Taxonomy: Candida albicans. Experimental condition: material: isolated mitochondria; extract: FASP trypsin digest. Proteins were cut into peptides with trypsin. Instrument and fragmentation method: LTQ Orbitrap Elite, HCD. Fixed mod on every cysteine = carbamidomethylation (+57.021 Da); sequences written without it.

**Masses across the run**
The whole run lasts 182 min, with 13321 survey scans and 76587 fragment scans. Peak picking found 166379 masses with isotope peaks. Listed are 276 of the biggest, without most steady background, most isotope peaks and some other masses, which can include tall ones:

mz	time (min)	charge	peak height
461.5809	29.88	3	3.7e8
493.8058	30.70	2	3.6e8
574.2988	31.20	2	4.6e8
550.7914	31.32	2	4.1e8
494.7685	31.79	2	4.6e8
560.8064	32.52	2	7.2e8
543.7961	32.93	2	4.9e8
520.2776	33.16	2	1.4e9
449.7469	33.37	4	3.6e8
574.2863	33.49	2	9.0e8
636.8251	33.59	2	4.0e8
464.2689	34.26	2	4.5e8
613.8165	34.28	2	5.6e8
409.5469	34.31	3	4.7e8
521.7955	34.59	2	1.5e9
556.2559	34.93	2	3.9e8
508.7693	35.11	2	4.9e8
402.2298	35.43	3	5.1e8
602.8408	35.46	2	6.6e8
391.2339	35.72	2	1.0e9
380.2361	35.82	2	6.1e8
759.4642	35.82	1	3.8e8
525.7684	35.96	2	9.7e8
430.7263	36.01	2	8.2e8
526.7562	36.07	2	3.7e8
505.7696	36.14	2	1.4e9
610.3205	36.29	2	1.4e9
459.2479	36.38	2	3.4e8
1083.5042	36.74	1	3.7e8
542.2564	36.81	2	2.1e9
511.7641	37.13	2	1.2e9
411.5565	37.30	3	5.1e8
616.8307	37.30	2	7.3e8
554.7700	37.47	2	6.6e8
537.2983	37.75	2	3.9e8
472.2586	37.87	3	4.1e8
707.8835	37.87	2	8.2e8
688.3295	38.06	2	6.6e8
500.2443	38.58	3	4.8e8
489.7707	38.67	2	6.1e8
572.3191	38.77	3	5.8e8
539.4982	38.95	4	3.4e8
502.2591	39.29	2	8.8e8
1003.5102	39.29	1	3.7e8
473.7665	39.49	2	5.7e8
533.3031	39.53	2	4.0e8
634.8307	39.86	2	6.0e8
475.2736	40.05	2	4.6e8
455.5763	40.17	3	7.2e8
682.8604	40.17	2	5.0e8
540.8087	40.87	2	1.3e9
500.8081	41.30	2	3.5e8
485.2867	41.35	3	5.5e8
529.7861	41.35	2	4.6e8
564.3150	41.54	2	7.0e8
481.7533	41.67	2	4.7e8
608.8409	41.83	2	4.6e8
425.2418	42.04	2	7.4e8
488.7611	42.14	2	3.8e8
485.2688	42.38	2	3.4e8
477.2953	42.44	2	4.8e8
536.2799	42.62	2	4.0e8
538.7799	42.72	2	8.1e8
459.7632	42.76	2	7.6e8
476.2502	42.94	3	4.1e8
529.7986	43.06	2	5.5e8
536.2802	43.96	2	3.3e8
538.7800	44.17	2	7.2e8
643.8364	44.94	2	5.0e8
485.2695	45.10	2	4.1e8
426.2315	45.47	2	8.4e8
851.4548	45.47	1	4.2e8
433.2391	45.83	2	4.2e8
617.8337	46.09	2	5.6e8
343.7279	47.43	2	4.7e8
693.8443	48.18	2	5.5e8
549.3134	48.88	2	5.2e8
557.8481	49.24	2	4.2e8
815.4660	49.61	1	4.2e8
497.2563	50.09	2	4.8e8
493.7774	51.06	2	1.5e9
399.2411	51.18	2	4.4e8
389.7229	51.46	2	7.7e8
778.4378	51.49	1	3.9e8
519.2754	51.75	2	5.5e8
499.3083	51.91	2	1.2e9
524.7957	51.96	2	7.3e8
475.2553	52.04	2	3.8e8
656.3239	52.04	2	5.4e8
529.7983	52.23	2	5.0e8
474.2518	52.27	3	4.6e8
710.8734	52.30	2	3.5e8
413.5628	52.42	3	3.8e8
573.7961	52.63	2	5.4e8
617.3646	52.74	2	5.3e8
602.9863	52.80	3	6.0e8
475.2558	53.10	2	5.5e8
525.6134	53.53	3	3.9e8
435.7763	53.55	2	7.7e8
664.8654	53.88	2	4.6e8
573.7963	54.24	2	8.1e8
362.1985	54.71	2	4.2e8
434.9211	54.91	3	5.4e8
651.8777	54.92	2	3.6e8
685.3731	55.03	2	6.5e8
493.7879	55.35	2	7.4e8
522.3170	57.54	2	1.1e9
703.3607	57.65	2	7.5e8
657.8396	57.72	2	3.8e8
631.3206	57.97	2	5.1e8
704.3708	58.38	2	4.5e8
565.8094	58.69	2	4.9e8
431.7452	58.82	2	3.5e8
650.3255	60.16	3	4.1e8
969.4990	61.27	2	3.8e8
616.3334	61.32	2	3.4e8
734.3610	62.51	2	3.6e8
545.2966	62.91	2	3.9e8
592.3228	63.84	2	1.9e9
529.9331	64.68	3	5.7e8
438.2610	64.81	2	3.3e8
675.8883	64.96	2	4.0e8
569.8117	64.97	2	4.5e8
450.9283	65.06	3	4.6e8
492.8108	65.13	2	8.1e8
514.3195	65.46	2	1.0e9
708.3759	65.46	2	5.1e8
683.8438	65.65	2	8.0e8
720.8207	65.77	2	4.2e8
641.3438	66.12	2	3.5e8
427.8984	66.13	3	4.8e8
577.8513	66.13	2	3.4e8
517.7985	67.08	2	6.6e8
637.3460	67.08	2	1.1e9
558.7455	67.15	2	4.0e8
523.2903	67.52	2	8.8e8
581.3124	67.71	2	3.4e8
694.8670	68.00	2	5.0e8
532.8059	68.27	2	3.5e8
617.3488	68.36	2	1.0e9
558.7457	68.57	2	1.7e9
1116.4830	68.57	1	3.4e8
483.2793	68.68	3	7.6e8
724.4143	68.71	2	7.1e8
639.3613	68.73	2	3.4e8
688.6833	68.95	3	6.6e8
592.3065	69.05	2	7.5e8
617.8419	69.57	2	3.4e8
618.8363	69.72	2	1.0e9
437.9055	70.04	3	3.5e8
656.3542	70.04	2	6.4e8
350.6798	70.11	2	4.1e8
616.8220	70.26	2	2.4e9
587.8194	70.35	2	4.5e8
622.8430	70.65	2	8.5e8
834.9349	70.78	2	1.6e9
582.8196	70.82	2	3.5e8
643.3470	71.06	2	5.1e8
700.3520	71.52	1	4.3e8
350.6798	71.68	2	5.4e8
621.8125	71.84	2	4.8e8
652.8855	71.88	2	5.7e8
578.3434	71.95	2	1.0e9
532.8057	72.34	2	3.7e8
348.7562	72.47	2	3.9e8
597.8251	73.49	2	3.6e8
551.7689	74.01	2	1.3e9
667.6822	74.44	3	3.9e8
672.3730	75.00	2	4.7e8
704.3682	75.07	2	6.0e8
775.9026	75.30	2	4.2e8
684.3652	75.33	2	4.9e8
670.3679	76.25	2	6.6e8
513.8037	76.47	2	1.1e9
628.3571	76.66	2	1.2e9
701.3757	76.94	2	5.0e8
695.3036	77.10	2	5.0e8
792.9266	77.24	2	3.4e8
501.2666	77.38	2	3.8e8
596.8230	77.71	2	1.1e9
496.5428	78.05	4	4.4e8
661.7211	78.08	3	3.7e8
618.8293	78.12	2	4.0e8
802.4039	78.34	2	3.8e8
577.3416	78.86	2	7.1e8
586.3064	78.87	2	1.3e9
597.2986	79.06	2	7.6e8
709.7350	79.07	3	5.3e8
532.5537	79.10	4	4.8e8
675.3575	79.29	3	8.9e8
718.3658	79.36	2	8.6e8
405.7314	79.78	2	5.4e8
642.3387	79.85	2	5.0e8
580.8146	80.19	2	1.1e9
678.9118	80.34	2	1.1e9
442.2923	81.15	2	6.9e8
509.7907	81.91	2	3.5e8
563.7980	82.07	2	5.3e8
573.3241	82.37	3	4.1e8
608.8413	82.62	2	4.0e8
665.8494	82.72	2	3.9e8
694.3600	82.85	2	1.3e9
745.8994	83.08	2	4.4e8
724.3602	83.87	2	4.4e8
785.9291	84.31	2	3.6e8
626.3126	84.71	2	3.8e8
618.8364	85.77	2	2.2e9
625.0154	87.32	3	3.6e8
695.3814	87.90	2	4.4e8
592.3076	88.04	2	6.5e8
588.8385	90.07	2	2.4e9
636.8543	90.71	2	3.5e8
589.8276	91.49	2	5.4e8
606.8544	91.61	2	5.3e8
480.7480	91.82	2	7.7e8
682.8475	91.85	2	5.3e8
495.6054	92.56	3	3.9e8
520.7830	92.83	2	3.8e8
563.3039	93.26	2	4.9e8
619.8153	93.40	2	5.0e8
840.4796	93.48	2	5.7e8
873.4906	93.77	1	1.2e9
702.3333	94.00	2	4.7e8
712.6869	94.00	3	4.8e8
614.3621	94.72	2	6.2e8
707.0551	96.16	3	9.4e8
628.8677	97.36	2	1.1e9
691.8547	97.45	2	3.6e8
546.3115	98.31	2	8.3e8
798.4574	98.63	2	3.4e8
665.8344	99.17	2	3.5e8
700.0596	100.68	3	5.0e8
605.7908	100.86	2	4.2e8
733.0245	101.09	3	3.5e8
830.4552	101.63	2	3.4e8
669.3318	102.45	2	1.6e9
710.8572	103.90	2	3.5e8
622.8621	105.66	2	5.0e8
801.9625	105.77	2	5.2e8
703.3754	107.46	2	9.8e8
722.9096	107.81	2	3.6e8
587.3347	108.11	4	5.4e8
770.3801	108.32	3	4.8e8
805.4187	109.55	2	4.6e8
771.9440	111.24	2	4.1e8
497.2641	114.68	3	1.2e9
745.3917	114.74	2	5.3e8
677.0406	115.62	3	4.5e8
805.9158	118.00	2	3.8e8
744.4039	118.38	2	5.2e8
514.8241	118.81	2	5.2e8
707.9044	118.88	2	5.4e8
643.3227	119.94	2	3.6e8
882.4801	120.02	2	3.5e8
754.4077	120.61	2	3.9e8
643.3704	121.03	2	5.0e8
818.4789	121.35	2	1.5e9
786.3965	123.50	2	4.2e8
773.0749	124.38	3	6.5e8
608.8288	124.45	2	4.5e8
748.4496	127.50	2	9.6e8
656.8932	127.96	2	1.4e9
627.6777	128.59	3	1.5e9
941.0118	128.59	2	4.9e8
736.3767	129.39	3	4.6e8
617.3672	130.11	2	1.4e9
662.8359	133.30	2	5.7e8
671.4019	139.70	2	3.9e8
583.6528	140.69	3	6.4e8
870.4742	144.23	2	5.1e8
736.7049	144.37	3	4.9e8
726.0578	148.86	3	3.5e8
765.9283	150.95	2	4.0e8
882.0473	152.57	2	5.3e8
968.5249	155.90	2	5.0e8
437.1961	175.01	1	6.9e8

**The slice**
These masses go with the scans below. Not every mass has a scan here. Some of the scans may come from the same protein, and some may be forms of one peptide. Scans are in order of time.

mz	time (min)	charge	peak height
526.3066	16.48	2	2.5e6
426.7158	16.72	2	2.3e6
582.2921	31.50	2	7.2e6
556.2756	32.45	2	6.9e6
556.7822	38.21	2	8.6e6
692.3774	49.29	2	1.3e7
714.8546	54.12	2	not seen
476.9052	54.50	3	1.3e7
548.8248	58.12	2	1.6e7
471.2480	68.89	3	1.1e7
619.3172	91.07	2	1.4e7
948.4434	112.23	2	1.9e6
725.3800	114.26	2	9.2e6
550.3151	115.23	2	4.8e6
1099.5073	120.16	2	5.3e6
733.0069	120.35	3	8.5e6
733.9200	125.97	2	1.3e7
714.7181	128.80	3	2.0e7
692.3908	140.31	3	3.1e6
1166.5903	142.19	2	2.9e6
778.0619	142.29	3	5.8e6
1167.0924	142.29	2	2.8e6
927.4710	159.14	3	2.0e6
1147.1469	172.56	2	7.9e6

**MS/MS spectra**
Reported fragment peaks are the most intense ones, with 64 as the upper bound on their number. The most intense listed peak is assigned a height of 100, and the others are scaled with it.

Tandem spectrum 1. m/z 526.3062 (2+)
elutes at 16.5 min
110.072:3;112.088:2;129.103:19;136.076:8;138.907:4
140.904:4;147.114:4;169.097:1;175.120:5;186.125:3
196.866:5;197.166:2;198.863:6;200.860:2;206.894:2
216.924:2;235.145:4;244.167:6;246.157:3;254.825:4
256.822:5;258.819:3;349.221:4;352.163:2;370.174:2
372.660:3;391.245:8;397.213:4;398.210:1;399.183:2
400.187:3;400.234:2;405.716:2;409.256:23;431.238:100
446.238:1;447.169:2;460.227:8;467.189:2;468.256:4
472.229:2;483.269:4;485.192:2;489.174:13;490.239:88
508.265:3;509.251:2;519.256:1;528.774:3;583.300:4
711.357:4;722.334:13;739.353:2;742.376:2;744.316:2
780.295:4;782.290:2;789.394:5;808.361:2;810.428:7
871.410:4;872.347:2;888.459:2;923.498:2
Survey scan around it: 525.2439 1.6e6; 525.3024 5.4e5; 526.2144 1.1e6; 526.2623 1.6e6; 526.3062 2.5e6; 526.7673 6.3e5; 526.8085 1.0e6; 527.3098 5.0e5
Fragment ions:
y1 +R	175.12
y2 +A	246.16
y4 +AE	446.24
y5 +H	583.30
y6 +Q	711.36
y7 +V	810.43
y7^2+	405.72
immonium H	110.07
immonium R-NH3	112.09
Top hit: KIVQHAEAR, probability 90%
Protein: L-lactate dehydrogenase (cytochrome) (CYB2, Q5AKX8)

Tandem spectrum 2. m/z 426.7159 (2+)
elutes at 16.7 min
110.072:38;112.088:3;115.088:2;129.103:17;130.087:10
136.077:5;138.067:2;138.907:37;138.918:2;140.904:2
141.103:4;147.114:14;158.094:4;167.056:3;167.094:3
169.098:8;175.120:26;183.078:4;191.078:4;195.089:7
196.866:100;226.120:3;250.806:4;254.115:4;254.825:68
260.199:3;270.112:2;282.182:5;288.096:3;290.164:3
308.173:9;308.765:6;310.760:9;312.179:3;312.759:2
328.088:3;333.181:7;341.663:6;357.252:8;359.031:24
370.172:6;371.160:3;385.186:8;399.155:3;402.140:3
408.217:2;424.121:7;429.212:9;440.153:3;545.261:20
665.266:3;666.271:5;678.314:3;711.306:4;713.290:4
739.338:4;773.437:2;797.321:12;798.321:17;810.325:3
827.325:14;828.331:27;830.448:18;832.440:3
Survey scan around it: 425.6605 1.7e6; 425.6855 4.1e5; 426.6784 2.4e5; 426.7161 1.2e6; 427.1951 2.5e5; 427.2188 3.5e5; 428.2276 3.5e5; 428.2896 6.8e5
Fragment ions:
y1 +K	147.11
y3 +GE	333.18
y5 +PD	545.26
y6^2+ +H	341.66
y7 +G	739.34
y7^2+	370.17
b3 +LGH	308.17
y1-H2O	129.10
y1-NH3	130.09
b3-H2O	290.16
immonium H	110.07
Top hit: LGHPDGEK, probability 85%
Protein: L-lactate dehydrogenase (cytochrome) (CYB2, Q5AKX8)

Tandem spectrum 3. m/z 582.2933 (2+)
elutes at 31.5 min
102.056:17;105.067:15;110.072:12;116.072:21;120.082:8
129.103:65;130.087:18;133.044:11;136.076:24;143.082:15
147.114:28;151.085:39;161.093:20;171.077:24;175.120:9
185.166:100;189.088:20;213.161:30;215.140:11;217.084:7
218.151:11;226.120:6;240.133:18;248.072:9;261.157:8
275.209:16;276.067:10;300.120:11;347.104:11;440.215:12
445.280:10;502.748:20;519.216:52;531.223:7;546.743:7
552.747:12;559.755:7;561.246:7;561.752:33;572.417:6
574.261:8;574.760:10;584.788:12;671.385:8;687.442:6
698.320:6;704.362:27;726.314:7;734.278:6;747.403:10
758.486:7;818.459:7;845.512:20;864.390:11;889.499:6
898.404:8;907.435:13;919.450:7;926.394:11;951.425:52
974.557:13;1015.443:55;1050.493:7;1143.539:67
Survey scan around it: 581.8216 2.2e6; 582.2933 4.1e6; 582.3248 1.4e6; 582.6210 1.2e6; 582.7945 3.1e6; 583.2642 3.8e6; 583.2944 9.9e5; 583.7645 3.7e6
Fragment ions:
y1 +K	147.11
y2 +A	218.15
y4 +NL	445.28
y7 +GSD	704.36
y8 +C	864.39
y9 +S	951.43
y10 +V	1050.49
b2 +IV	213.16
y1-H2O	129.10
y1-NH3	130.09
a2	185.17
immonium C(cam)	133.04
Top hit: IVSCGSDNLAK, probability 99%
Protein: Protein transport protein SEC13 (SEC13, Q5AEF2)

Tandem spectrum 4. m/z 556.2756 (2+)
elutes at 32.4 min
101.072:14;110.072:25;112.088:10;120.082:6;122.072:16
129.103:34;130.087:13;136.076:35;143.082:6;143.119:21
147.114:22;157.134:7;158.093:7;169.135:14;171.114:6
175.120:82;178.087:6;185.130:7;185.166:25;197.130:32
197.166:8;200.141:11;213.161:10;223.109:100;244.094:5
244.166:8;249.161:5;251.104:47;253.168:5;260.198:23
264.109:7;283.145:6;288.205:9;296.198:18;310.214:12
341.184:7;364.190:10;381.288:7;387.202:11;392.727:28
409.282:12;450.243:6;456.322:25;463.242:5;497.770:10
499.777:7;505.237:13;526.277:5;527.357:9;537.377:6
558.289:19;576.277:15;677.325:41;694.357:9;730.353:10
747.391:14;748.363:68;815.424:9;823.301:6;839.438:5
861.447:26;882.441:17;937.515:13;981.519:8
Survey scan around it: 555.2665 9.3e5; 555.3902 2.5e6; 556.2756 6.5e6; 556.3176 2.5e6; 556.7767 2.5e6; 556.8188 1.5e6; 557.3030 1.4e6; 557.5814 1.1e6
Fragment ions:
y1 +R	175.12
y4 +SQD	505.24
y5 +A	576.28
y6 +T	677.33
y7 +A	748.36
y8 +I	861.45
b2 +SY	251.10
b3 +I	364.19
y1-NH3	158.09
y7-H2O	730.35
a2	223.11
IA-CO internal	157.13
IA internal	185.13
QD internal	244.09
immonium Q	101.07
immonium R-NH3	112.09
immonium Y	136.08
Top hit: SYIATASQDR, probability 99%
Protein: Protein transport protein SEC13 (SEC13, Q5AEF2)

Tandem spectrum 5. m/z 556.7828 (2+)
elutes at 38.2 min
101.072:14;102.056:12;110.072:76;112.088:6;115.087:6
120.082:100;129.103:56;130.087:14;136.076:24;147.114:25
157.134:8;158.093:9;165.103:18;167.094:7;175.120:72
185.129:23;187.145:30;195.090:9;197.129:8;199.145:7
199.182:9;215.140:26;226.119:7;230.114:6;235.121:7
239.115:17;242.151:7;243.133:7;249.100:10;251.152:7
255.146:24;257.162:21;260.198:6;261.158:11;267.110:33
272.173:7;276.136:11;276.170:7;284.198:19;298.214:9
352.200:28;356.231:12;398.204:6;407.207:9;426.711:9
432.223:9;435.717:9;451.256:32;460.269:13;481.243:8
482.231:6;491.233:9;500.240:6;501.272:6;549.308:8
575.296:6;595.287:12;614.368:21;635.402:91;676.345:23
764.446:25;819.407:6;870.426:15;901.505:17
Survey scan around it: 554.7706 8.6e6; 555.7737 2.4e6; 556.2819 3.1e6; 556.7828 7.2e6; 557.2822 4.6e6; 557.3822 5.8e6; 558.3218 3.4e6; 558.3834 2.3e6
Fragment ions:
y1 +R	175.12
y3 +WV	460.27
y4 +D	575.30
y5 +T	676.35
y6^2+ +H	407.21
y7 +G	870.43
y7^2+	435.72
y8^2+ +E	500.24
b2 +LE	243.13
y1-NH3	158.09
y2-NH3	257.16
y6-H2O^2+	398.20
y7-H2O^2+	426.71
y8-H2O^2+	491.23
a2	215.14
immonium E	102.06
immonium H	110.07
immonium R-NH3	112.09
Top hit: LEGHTDWVR, probability 99%
Protein: Protein transport protein SEC13 (SEC13, Q5AEF2)

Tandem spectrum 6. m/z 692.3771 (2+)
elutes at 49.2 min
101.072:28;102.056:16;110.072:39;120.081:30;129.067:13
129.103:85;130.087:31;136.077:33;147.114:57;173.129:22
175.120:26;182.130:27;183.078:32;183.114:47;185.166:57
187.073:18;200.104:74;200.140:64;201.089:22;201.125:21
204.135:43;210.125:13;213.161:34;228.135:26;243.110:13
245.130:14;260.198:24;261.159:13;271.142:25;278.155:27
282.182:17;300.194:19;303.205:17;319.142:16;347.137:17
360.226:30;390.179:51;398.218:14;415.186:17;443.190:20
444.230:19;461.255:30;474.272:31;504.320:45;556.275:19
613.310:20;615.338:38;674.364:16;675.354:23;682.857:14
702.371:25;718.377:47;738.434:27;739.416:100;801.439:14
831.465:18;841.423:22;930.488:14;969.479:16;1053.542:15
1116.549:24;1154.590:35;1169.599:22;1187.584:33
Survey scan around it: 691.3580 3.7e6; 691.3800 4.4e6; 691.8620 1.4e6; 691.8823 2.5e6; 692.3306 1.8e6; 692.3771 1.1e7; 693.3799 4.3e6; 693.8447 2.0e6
Fragment ions:
y1 +K	147.11
y2 +N	261.16
y3 +H	398.22
y5 +SQ	613.31
y7 +EV	841.42
y8 +Q	969.48
y10 +SL	1169.60
b2 +VL	213.16
b3 +S	300.19
y1-H2O	129.10
y1-NH3	130.09
b3-H2O	282.18
a2	185.17
immonium Q	101.07
immonium E	102.06
immonium H	110.07
Top hit: VLSLQEVSQHNK at M+2, probability 90%
Protein: L-lactate dehydrogenase (cytochrome) (CYB2, Q5AKX8)

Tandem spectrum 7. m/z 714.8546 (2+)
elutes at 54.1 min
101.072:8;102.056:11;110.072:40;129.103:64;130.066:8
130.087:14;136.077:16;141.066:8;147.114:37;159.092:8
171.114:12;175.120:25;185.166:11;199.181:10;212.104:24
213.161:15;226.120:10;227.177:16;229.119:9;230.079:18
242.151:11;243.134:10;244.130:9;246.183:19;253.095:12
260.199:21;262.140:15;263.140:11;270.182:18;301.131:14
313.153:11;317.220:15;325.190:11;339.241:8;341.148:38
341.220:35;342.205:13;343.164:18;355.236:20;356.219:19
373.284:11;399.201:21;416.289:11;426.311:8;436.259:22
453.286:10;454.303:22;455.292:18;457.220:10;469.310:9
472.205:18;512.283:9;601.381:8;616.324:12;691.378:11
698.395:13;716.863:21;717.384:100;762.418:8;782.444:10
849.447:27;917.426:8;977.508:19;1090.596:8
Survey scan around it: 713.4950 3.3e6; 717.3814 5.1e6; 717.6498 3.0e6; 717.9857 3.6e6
Fragment ions:
y1 +K	147.11
y2 +D	262.14
y3 +H	399.20
y4 +I	512.28
b2 +KD	244.13
b7	917.43
y1-H2O	129.10
y1-NH3	130.09
b2-H2O	226.12
b3-H2O	341.15
immonium H	110.07
immonium W	159.09
Top hit: KDDCWVIIHDK, probability 99%
Protein: L-lactate dehydrogenase (cytochrome) (CYB2, Q5AKX8)

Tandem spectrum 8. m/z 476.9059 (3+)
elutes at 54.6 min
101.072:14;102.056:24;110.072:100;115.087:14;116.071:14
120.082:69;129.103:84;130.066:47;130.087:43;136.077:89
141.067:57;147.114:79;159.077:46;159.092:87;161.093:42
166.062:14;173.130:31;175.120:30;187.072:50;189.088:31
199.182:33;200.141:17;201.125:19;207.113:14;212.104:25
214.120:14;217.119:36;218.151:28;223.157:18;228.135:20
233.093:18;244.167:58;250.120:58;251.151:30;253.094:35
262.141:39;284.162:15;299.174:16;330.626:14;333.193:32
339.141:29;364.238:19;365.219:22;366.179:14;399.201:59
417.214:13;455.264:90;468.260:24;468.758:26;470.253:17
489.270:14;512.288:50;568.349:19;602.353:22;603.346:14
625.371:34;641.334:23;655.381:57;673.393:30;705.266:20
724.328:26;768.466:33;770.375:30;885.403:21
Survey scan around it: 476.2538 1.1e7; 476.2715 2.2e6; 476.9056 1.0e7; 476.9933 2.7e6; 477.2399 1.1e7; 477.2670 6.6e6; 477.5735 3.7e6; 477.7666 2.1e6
The same neutral mass as scan 7, at another charge and at about the same time. The peaks in common include scan 7's y1, y2, y3 and y4.
Fragment ions:
y1 +K	147.11
y2 +D	262.14
y3 +H	399.20
y4 +I	512.29
y5 +I	625.37
b5	705.27
y1-H2O	129.10
y1-NH3	130.09
IIH internal	364.24
IHD internal	366.18
immonium H	110.07
immonium W	159.09
Top hit: KDDCWVIIHDK, probability 99%
Protein: L-lactate dehydrogenase (cytochrome) (CYB2, Q5AKX8)

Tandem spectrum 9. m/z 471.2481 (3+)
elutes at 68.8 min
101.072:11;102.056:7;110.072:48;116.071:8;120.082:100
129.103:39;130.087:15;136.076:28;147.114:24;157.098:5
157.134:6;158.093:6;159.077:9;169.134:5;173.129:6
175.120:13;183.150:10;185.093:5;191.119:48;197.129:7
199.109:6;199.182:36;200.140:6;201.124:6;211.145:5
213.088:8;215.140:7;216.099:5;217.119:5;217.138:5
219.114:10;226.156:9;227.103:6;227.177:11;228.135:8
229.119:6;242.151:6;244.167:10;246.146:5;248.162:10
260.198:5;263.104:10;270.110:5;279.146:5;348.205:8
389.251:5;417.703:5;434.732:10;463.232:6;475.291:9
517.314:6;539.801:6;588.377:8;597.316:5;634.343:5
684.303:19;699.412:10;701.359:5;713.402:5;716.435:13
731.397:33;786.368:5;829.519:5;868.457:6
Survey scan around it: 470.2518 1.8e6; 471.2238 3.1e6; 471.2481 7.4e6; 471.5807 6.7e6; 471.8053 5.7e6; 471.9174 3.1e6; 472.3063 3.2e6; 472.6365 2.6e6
Fragment ions:
y1 +K	147.11
y2 +T	248.16
y6	634.34
y7 +P	731.40
y8 +H	868.46
y8^2+	434.73
y10^2+ +PI	539.80
y11^2+ +D	597.32
b2 +AF	219.11
y1-H2O	129.10
y1-NH3	130.09
y2-NH3^2+	116.07
a2	191.12
PI-CO internal	183.15
DP-CO internal	185.09
TL-H2O internal	197.13
PI internal	211.15
DP internal	213.09
TL internal	215.14
FD internal	263.10
PGD internal	270.11
PIH internal	348.21
DPIH internal	463.23
immonium H	110.07
immonium F	120.08
Top hit: AFDPIHPGDTLTK, probability 99%
Protein: L-lactate dehydrogenase (cytochrome) (CYB2, Q5AKX8)

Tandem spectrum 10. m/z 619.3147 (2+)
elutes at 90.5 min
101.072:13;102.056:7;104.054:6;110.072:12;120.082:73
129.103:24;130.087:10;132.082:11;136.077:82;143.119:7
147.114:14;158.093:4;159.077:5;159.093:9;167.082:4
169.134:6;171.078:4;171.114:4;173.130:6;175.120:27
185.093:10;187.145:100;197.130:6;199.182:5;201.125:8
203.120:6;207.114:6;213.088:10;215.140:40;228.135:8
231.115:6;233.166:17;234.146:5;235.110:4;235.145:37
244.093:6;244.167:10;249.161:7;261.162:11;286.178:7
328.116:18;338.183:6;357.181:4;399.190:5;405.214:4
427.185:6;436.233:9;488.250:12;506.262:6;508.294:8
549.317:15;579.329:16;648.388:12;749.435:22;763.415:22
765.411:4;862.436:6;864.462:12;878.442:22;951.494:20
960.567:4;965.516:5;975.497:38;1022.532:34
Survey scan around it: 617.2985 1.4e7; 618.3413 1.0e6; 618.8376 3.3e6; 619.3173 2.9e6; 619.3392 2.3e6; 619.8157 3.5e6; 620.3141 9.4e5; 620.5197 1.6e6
Fragment ions:
y1 +R	175.12
y3 +FN	436.23
y4 +L	549.32
y5 +V	648.39
y6 +D	763.42
y7 +D	878.44
y8 +P	975.50
y8^2+	488.25
y1-NH3	158.09
a2	235.15
PDD internal	328.12
VPDD internal	427.19
immonium F	120.08
immonium Y	136.08
Top hit: YVPDDVLFNR, probability 99%
Protein: L-lactate dehydrogenase (cytochrome) (CYB2, Q5AKX8)
Further peaks fit a co-eluting peptide: TLASDGIAGLYR (2+, m/z 618.84): b2 215.14, b3 286.18, y2 338.18, y4 508.29, y5 579.33, y7 749.44, y8 864.46, y9 951.49, y10 1022.53

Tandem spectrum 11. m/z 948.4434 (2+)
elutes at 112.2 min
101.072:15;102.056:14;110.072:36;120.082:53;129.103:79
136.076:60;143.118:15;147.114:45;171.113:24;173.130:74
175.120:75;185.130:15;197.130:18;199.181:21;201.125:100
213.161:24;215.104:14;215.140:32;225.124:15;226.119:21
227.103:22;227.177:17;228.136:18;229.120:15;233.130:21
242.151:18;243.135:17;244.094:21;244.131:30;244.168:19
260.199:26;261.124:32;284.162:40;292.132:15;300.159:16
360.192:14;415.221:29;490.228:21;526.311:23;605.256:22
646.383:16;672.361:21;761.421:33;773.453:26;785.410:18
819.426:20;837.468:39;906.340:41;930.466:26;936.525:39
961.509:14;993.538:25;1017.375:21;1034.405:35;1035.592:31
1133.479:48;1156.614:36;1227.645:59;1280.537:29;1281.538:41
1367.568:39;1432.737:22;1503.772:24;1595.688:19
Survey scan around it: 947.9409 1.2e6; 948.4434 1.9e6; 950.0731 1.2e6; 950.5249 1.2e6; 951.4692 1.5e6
Fragment ions:
y1 +R	175.12
y4 +EAD	490.23
y5 +D	605.26
y8 +GED	906.34
y9 +Q	1034.41
y10 +V	1133.48
y11 +F	1280.54
y12 +S	1367.57
y14 +DL	1595.69
b2 +SI	201.13
b4 +VD	415.22
y9-NH3	1017.38
a2	173.13
immonium Q	101.07
immonium E	102.06
immonium F	120.08
y11 13C	1281.54
Top hit: SIVDLSFVQGEDDEADR at M+1, probability 99%
Protein: L-lactate dehydrogenase (cytochrome) (CYB2, Q5AKX8)

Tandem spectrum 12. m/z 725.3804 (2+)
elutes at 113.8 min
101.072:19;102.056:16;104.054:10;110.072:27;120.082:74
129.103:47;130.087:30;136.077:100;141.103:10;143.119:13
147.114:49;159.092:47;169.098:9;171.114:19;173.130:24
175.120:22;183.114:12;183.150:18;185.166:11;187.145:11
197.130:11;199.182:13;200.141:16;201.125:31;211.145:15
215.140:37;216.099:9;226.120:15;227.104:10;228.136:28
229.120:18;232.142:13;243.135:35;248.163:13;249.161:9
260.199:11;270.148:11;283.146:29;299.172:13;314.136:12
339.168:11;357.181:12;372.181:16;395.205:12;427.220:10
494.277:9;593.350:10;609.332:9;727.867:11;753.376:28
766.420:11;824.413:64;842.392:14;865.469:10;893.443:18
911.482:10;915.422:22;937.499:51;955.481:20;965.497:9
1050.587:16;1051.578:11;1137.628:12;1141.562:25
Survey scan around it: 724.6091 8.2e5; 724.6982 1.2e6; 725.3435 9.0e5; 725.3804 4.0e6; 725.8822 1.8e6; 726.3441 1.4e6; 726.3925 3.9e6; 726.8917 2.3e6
Fragment ions:
y1 +K	147.11
y2 +T	248.16
y5 +FVD	609.33
y8 +NEL	965.50
b2 +LE	243.14
b3 +E	372.18
y1-H2O	129.10
y1-NH3	130.09
b7-NH3	824.41
a2	215.14
ELN-H2O internal	339.17
ELN internal	357.18
immonium E	102.06
immonium F	120.08
Top hit: LEELNELFVDTK, probability 99%
Protein: L-lactate dehydrogenase (cytochrome) (CYB2, Q5AKX8)

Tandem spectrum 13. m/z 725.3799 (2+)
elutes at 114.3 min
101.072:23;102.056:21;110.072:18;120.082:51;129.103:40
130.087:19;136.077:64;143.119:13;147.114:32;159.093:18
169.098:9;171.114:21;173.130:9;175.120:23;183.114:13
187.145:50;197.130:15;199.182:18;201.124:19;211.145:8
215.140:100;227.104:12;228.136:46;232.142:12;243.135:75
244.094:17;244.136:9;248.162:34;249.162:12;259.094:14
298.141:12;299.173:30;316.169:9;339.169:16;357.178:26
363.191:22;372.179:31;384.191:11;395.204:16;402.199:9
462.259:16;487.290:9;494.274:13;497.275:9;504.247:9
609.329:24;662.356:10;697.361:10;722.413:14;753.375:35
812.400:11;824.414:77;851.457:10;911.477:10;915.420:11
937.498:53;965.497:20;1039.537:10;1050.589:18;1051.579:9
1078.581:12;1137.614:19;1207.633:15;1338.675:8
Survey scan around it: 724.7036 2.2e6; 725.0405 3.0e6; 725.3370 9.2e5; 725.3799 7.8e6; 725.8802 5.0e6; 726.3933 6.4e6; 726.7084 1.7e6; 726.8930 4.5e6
The same precursor as scan 12. Shared peaks include scan 12's b2, b3, y1, y2, y5 and y8.
Fragment ions:
y1 +K	147.11
y2 +T	248.16
y3 +D	363.19
y4 +V	462.26
y5 +F	609.33
y6 +L	722.41
y7 +E	851.46
y8 +N	965.50
y9 +L	1078.58
y10 +E	1207.63
b2 +LE	243.14
b3 +E	372.18
y1-H2O	129.10
y1-NH3	130.09
b7-NH3	824.41
a2	215.14
ELN-H2O internal	339.17
ELN internal	357.18
NELF internal	504.25
immonium E	102.06
immonium F	120.08
Top hit: LEELNELFVDTK, probability 99%
Protein: L-lactate dehydrogenase (cytochrome) (CYB2, Q5AKX8)

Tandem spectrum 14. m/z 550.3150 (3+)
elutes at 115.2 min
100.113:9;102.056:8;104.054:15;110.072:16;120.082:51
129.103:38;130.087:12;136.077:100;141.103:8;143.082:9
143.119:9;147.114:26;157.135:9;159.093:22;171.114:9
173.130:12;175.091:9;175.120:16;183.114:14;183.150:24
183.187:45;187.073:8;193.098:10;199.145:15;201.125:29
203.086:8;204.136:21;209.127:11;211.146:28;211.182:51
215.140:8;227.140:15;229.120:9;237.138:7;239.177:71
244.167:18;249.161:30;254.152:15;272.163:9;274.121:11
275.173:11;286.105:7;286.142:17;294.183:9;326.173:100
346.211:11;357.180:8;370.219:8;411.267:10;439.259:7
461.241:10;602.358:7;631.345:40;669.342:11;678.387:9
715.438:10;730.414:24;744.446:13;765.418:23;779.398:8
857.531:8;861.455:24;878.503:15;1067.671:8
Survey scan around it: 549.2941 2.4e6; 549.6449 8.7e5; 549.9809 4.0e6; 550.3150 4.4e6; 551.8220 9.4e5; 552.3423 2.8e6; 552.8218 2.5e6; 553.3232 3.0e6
Fragment ions:
y1 +K	147.11
y2 +P	244.17
y6	744.45
y7 +L	857.53
y9 +PL	1067.67
y1-H2O	129.10
y1-NH3	130.09
y2-NH3	227.14
a2	249.16
STP internal	286.14
immonium Y	136.08
immonium W	159.09
Top hit: YIDSTPLLSWVKPK at M+2, probability 85%
Protein: Aminotransferase class I/classII large domain-containing protein (CAALFM_CR00130CA, A0A1D8PRL8)

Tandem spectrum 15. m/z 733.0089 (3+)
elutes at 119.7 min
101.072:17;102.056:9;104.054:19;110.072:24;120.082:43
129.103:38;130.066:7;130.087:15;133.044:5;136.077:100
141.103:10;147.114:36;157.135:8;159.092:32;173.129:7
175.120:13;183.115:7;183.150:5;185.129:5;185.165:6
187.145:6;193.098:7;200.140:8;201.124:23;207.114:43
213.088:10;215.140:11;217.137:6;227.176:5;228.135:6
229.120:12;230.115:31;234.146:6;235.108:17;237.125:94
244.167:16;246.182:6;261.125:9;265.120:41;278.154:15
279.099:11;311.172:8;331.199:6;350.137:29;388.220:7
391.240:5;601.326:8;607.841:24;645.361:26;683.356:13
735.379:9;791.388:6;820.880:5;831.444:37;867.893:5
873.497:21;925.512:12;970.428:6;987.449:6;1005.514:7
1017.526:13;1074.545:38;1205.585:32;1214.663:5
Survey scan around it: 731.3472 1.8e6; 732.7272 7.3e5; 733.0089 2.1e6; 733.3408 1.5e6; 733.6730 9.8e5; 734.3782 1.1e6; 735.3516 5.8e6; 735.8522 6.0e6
Fragment ions:
y1 +K	147.11
y2 +M	278.15
y3 +I	391.24
y9	873.50
y16^2+	867.89
b2 +AY	235.11
b3 +D	350.14
y1-H2O	129.10
y1-NH3	130.09
y2-NH3	261.13
y6-NH3	645.36
a2	207.11
immonium E	102.06
immonium M	104.05
immonium H	110.07
immonium F	120.08
immonium Y	136.08
Top hit: AYDLSDFMDEHPGGSAIIMK, probability 90%
Protein: L-lactate dehydrogenase (cytochrome) (CYB2, Q5AKX8)

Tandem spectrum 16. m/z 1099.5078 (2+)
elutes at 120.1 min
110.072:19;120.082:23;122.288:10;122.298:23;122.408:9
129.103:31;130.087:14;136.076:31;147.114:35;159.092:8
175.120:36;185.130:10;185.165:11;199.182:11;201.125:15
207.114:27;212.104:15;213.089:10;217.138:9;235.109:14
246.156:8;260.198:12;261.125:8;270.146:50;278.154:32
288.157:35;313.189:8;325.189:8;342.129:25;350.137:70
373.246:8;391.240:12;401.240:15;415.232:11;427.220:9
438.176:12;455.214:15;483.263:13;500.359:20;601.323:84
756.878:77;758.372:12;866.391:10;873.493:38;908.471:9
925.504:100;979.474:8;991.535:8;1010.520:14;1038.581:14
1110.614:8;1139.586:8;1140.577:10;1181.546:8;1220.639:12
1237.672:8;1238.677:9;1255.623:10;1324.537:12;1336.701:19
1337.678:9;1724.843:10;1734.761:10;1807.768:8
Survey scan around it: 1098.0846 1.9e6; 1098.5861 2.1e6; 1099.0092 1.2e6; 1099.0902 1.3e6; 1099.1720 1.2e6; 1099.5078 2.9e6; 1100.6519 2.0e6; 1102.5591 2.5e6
Fragment ions:
y1 +K	147.11
y2 +M	278.15
y3 +I	391.24
y9	873.49
y11 +EH	1139.59
b2 +AY	235.11
b3 +D	350.14
y1-H2O	129.10
y1-NH3	130.09
y2-NH3	261.13
a2	207.11
PGG internal	212.10
PGGSAI internal	483.26
immonium H	110.07
immonium F	120.08
immonium Y	136.08
Top hit: AYDLSDFMDEHPGGSAIIMK at M+1, probability 90%
Protein: L-lactate dehydrogenase (cytochrome) (CYB2, Q5AKX8)

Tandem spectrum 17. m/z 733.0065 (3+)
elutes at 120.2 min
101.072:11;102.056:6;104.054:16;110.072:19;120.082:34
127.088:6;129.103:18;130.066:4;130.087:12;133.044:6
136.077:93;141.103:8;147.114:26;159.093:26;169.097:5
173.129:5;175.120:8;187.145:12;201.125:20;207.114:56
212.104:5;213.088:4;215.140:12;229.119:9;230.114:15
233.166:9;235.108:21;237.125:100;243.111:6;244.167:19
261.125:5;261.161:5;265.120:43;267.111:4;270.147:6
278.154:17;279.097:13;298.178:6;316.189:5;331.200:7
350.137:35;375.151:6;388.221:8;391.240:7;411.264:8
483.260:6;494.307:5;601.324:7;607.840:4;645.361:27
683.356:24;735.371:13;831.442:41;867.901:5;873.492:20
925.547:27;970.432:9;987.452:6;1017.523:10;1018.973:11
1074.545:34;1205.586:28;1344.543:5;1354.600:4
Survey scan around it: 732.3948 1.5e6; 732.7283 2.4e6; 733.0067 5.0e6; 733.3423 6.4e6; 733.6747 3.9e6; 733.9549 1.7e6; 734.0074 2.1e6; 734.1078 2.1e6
The same precursor as scan 15. The peaks in common include scan 15's b2, b3, y1, y2, y3, y9 and y16^2+.
Fragment ions:
y1 +K	147.11
y2 +M	278.15
y3 +I	391.24
y9	873.49
y16^2+	867.90
b2 +AY	235.11
b3 +D	350.14
y1-H2O	129.10
y1-NH3	130.09
y2-NH3	261.13
a2	207.11
PGG internal	212.10
PGGSAI internal	483.26
immonium E	102.06
immonium M	104.05
immonium H	110.07
immonium F	120.08
immonium Y	136.08
Top hit: AYDLSDFMDEHPGGSAIIMK, probability 90%
Protein: L-lactate dehydrogenase (cytochrome) (CYB2, Q5AKX8)

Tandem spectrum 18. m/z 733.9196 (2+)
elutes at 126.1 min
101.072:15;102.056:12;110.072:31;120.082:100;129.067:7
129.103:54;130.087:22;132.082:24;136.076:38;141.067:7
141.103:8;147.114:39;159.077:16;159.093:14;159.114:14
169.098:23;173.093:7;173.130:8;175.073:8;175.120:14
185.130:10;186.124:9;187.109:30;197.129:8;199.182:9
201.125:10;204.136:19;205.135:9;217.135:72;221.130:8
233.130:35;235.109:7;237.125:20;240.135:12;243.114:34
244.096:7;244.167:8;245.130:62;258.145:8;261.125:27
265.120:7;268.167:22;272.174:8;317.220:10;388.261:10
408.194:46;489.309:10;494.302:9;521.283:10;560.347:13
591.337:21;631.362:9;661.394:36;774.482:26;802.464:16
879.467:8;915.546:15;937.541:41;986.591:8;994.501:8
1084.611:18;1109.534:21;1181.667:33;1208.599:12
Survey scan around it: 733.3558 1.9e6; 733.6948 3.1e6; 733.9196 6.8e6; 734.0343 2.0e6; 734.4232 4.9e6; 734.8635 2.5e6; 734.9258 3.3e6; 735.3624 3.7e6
Fragment ions:
y1 +K	147.11
y2 +G	204.14
y3 +L	317.22
y4 +A	388.26
y5 +T	489.31
y6 +A	560.35
y7 +T	661.39
y8 +I	774.48
y9 +Y	937.54
y10 +F	1084.61
y11 +P	1181.67
y11^2+	591.34
b2 +VS	187.11
y1-H2O	129.10
y1-NH3	130.09
y2-H2O	186.12
b2-H2O	169.10
b3-H2O	268.17
a2	159.11
TA internal	173.09
AL internal	185.13
VP internal	197.13
PF-CO internal	217.14
PF internal	245.13
PFY internal	408.19
PFYI internal	521.28
immonium F	120.08
immonium Y	136.08
Top hit: VSVPFYITATALGK, probability 99%
Protein: L-lactate dehydrogenase (cytochrome) (CYB2, Q5AKX8)

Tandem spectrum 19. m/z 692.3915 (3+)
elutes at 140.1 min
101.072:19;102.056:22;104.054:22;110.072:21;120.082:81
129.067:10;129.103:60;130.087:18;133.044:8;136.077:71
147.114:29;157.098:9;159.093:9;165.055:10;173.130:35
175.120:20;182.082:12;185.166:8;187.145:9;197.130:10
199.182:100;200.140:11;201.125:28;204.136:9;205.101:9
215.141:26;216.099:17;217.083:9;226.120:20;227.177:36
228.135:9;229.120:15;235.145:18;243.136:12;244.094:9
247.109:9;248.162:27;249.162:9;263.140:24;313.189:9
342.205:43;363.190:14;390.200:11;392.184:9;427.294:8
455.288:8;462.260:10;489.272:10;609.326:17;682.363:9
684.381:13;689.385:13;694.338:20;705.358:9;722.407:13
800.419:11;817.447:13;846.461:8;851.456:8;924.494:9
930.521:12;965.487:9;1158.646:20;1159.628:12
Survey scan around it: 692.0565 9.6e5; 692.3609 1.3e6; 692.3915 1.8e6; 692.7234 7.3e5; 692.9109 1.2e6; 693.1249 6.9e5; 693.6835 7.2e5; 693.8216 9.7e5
Fragment ions:
y1 +K	147.11
y2 +T	248.16
y3 +D	363.19
y4 +V	462.26
y5 +F	609.33
y6 +L	722.41
y7 +E	851.46
y8 +N	965.49
y14^2+	846.46
y16^2+ +GV	924.49
b2 +LL	227.18
y1-H2O	129.10
y1-NH3	130.09
a2	199.18
ELFV internal	489.27
immonium E	102.06
immonium F	120.08
Top hit: LLGVNKLEELNELFVDTK at M+1, probability 99%
Protein: L-lactate dehydrogenase (cytochrome) (CYB2, Q5AKX8)

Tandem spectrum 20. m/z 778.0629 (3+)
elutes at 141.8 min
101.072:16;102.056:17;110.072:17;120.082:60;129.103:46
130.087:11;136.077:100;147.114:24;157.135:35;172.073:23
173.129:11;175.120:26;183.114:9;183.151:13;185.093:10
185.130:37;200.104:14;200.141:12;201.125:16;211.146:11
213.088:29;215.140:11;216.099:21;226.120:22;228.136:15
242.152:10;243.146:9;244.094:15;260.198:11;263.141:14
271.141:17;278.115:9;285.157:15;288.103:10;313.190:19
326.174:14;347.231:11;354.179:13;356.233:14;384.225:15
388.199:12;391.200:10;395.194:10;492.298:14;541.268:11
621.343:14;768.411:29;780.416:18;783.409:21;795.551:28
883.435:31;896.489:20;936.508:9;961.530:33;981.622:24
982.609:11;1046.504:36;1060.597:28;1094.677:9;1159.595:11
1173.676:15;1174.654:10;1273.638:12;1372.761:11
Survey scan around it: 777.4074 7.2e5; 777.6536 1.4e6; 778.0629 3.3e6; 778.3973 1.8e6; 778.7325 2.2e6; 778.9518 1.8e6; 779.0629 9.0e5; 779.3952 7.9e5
Fragment ions:
y1 +R	175.12
y4 +FVA	492.30
y5 +E	621.34
y6 +F	768.41
y7 +D	883.44
y8 +Y	1046.50
y9 +L	1159.60
y10 +N	1273.64
b2 +NK	243.15
b7	783.41
b8 +I	896.49
b2-NH3	226.12
PDI internal	326.17
IYN internal	391.20
PDISQ internal	541.27
immonium Q	101.07
immonium E	102.06
immonium F	120.08
immonium Y	136.08
Top hit: NKPDISQIYNLYDFEFVAR, probability 99%
Protein: L-lactate dehydrogenase (cytochrome) (CYB2, Q5AKX8)

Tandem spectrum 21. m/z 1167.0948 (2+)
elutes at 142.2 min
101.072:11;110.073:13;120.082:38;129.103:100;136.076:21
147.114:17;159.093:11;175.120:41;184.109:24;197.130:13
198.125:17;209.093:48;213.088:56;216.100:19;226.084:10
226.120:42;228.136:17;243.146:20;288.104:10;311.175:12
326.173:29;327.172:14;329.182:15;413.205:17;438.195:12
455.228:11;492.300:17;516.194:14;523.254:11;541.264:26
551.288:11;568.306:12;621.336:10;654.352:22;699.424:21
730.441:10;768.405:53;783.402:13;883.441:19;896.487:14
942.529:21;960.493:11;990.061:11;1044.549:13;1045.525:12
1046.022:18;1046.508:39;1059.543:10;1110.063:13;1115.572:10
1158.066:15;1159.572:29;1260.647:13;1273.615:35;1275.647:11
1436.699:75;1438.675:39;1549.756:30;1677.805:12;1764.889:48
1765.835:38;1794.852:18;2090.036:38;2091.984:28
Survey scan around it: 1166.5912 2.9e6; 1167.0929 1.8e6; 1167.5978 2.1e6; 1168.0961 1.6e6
Fragment ions:
y1 +R	175.12
y4 +FVA	492.30
y5 +E	621.34
y6 +F	768.41
y7 +D	883.44
y8 +Y	1046.51
y9 +L	1159.57
y10 +N	1273.62
y11 +Y	1436.70
y12 +I	1549.76
y13 +Q	1677.81
y14 +S	1764.89
y17 +PDI	2090.04
y17^2+	1045.53
b2 +NK	243.15
b4 +PD	455.23
b5 +I	568.31
b7 +SQ	783.40
b8 +I	896.49
b9 +Y	1059.54
b2-NH3	226.12
b4-NH3	438.20
b5-NH3	551.29
precursor-NH3^2+	1158.07
PD internal	213.09
SQ internal	216.10
NL internal	228.14
ISQ-H2O internal	311.18
PDI internal	326.17
ISQ internal	329.18
PDIS internal	413.21
FEFV internal	523.25
PDISQ internal	541.26
PDISQI internal	654.35
immonium Q	101.07
immonium F	120.08
immonium Y	136.08
y17^2+ 13C	1046.02
Top hit: NKPDISQIYNLYDFEFVAR at M+1, probability 99%
Protein: L-lactate dehydrogenase (cytochrome) (CYB2, Q5AKX8)

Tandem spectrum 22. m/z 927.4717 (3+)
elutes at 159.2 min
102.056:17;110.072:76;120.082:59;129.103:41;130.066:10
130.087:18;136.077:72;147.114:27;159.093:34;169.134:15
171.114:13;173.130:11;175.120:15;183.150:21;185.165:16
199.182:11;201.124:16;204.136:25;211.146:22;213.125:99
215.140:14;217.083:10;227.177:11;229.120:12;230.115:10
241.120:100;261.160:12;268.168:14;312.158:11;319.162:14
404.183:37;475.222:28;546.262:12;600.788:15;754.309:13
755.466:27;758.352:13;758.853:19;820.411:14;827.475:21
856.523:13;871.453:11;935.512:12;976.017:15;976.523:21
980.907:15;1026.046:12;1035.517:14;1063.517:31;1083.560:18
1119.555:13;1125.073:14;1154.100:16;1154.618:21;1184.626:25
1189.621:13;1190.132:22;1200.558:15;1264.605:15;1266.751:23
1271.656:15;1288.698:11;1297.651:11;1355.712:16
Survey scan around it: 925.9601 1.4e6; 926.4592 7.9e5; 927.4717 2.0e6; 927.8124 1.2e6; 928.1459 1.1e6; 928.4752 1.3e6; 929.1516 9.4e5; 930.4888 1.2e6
Fragment ions: no assignments
Top hit: unknown

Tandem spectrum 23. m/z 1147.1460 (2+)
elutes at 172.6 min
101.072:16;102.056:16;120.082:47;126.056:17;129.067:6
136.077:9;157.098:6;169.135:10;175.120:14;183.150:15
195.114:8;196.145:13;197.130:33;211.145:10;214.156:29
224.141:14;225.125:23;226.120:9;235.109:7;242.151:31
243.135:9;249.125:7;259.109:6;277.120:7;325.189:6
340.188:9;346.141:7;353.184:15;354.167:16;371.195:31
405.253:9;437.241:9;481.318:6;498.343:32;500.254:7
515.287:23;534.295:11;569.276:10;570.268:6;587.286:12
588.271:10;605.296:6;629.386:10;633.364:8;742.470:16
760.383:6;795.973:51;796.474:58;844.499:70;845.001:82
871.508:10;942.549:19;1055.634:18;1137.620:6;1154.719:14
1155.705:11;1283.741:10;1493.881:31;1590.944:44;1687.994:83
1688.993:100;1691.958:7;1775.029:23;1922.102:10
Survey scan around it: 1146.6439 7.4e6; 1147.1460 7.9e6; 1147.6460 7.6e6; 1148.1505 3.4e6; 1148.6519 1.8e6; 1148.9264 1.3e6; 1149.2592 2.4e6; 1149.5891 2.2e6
Fragment ions:
y1 +R	175.12
y4 +PIL	498.34
y5 +M	629.39
y6 +L	742.47
y7 +E	871.51
y8 +A	942.55
y9 +L	1055.63
y11 +EV	1283.74
y13 +PI	1493.88
y14 +P	1590.94
y14^2+	795.97
y15 +P	1687.99
y15^2+	844.50
y16 +S	1775.03
y17 +F	1922.10
b2 +QL	242.15
b3 +E	371.20
b5 +FS	605.30
y4-NH3	481.32
b2-H2O	224.14
b2-NH3	225.13
b3-H2O	353.18
b3-NH3	354.17
b4-H2O	500.25
b5-H2O	587.29
b5-NH3	588.27
a1	101.07
a2	214.16
PI-CO internal	183.15
PP internal	195.11
PI internal	211.15
FS internal	235.11
LE internal	243.14
EF-CO internal	249.13
EF-H2O internal	259.11
EF internal	277.12
PIE internal	340.19
PPPI internal	405.25
PPIE internal	437.24
PPPIE internal	534.30
PPPIEV internal	633.36
immonium E	102.06
immonium F	120.08
y14^2+ 13C	796.47
y15^2+ 13C	845.00
y15 13C	1688.99
Top hit: QLEFSPPPIEVLAELMPILR at M+1, probability 99%
Protein: L-lactate dehydrogenase (cytochrome) (CYB2, Q5AKX8)

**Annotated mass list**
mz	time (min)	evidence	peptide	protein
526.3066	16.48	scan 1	KIVQHAEAR	CYB2
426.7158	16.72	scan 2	LGHPDGEK	CYB2
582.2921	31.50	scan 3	IVSCGSDNLAK	SEC13
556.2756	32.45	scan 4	SYIATASQDR	SEC13
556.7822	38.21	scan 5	LEGHTDWVR	SEC13
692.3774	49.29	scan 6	VLSLQEVSQHNK at M+2	CYB2
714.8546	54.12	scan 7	KDDCWVIIHDK	CYB2
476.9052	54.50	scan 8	KDDCWVIIHDK	CYB2
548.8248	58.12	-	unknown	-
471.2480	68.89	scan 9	AFDPIHPGDTLTK	CYB2
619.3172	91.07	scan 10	YVPDDVLFNR	CYB2
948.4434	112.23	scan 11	SIVDLSFVQGEDDEADR at M+1	CYB2
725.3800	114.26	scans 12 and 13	LEELNELFVDTK	CYB2
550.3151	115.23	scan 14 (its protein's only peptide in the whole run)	YIDSTPLLSWVKPK at M+2	Aminotransferase class I/classII large domain-containing protein (A0A1D8PRL8) (rests on one peptide)
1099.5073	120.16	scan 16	AYDLSDFMDEHPGGSAIIMK at M+1	CYB2
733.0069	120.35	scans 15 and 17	AYDLSDFMDEHPGGSAIIMK	CYB2
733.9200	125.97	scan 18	VSVPFYITATALGK	CYB2
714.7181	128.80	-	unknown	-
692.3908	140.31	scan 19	LLGVNKLEELNELFVDTK at M+1	CYB2
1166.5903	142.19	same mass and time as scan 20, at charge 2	NKPDISQIYNLYDFEFVAR	CYB2
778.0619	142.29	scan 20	NKPDISQIYNLYDFEFVAR	CYB2
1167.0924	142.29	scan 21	NKPDISQIYNLYDFEFVAR at M+1	CYB2
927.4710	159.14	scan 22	unknown	-
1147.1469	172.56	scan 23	QLEFSPPPIEVLAELMPILR at M+1	CYB2

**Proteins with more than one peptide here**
- Scans 1, 2, 6, 7, 8, 9, 10, 11, 12, 13, 15, 16, 17, 18, 19, 20, 21 and 23: 13 peptides of L-lactate dehydrogenase (cytochrome) (CYB2, Q5AKX8). These scans cover residues 2-44, 53-65, 169-187, 242-263, 314-322, 347-363, 426-445, 513-530 and 536-545 of its 560 residues.
- Scans 3, 4 and 5: 3 peptides of Protein transport protein SEC13 (SEC13, Q5AEF2). These scans cover residues 175-185, 202-210 and 222-231 of its 298 residues.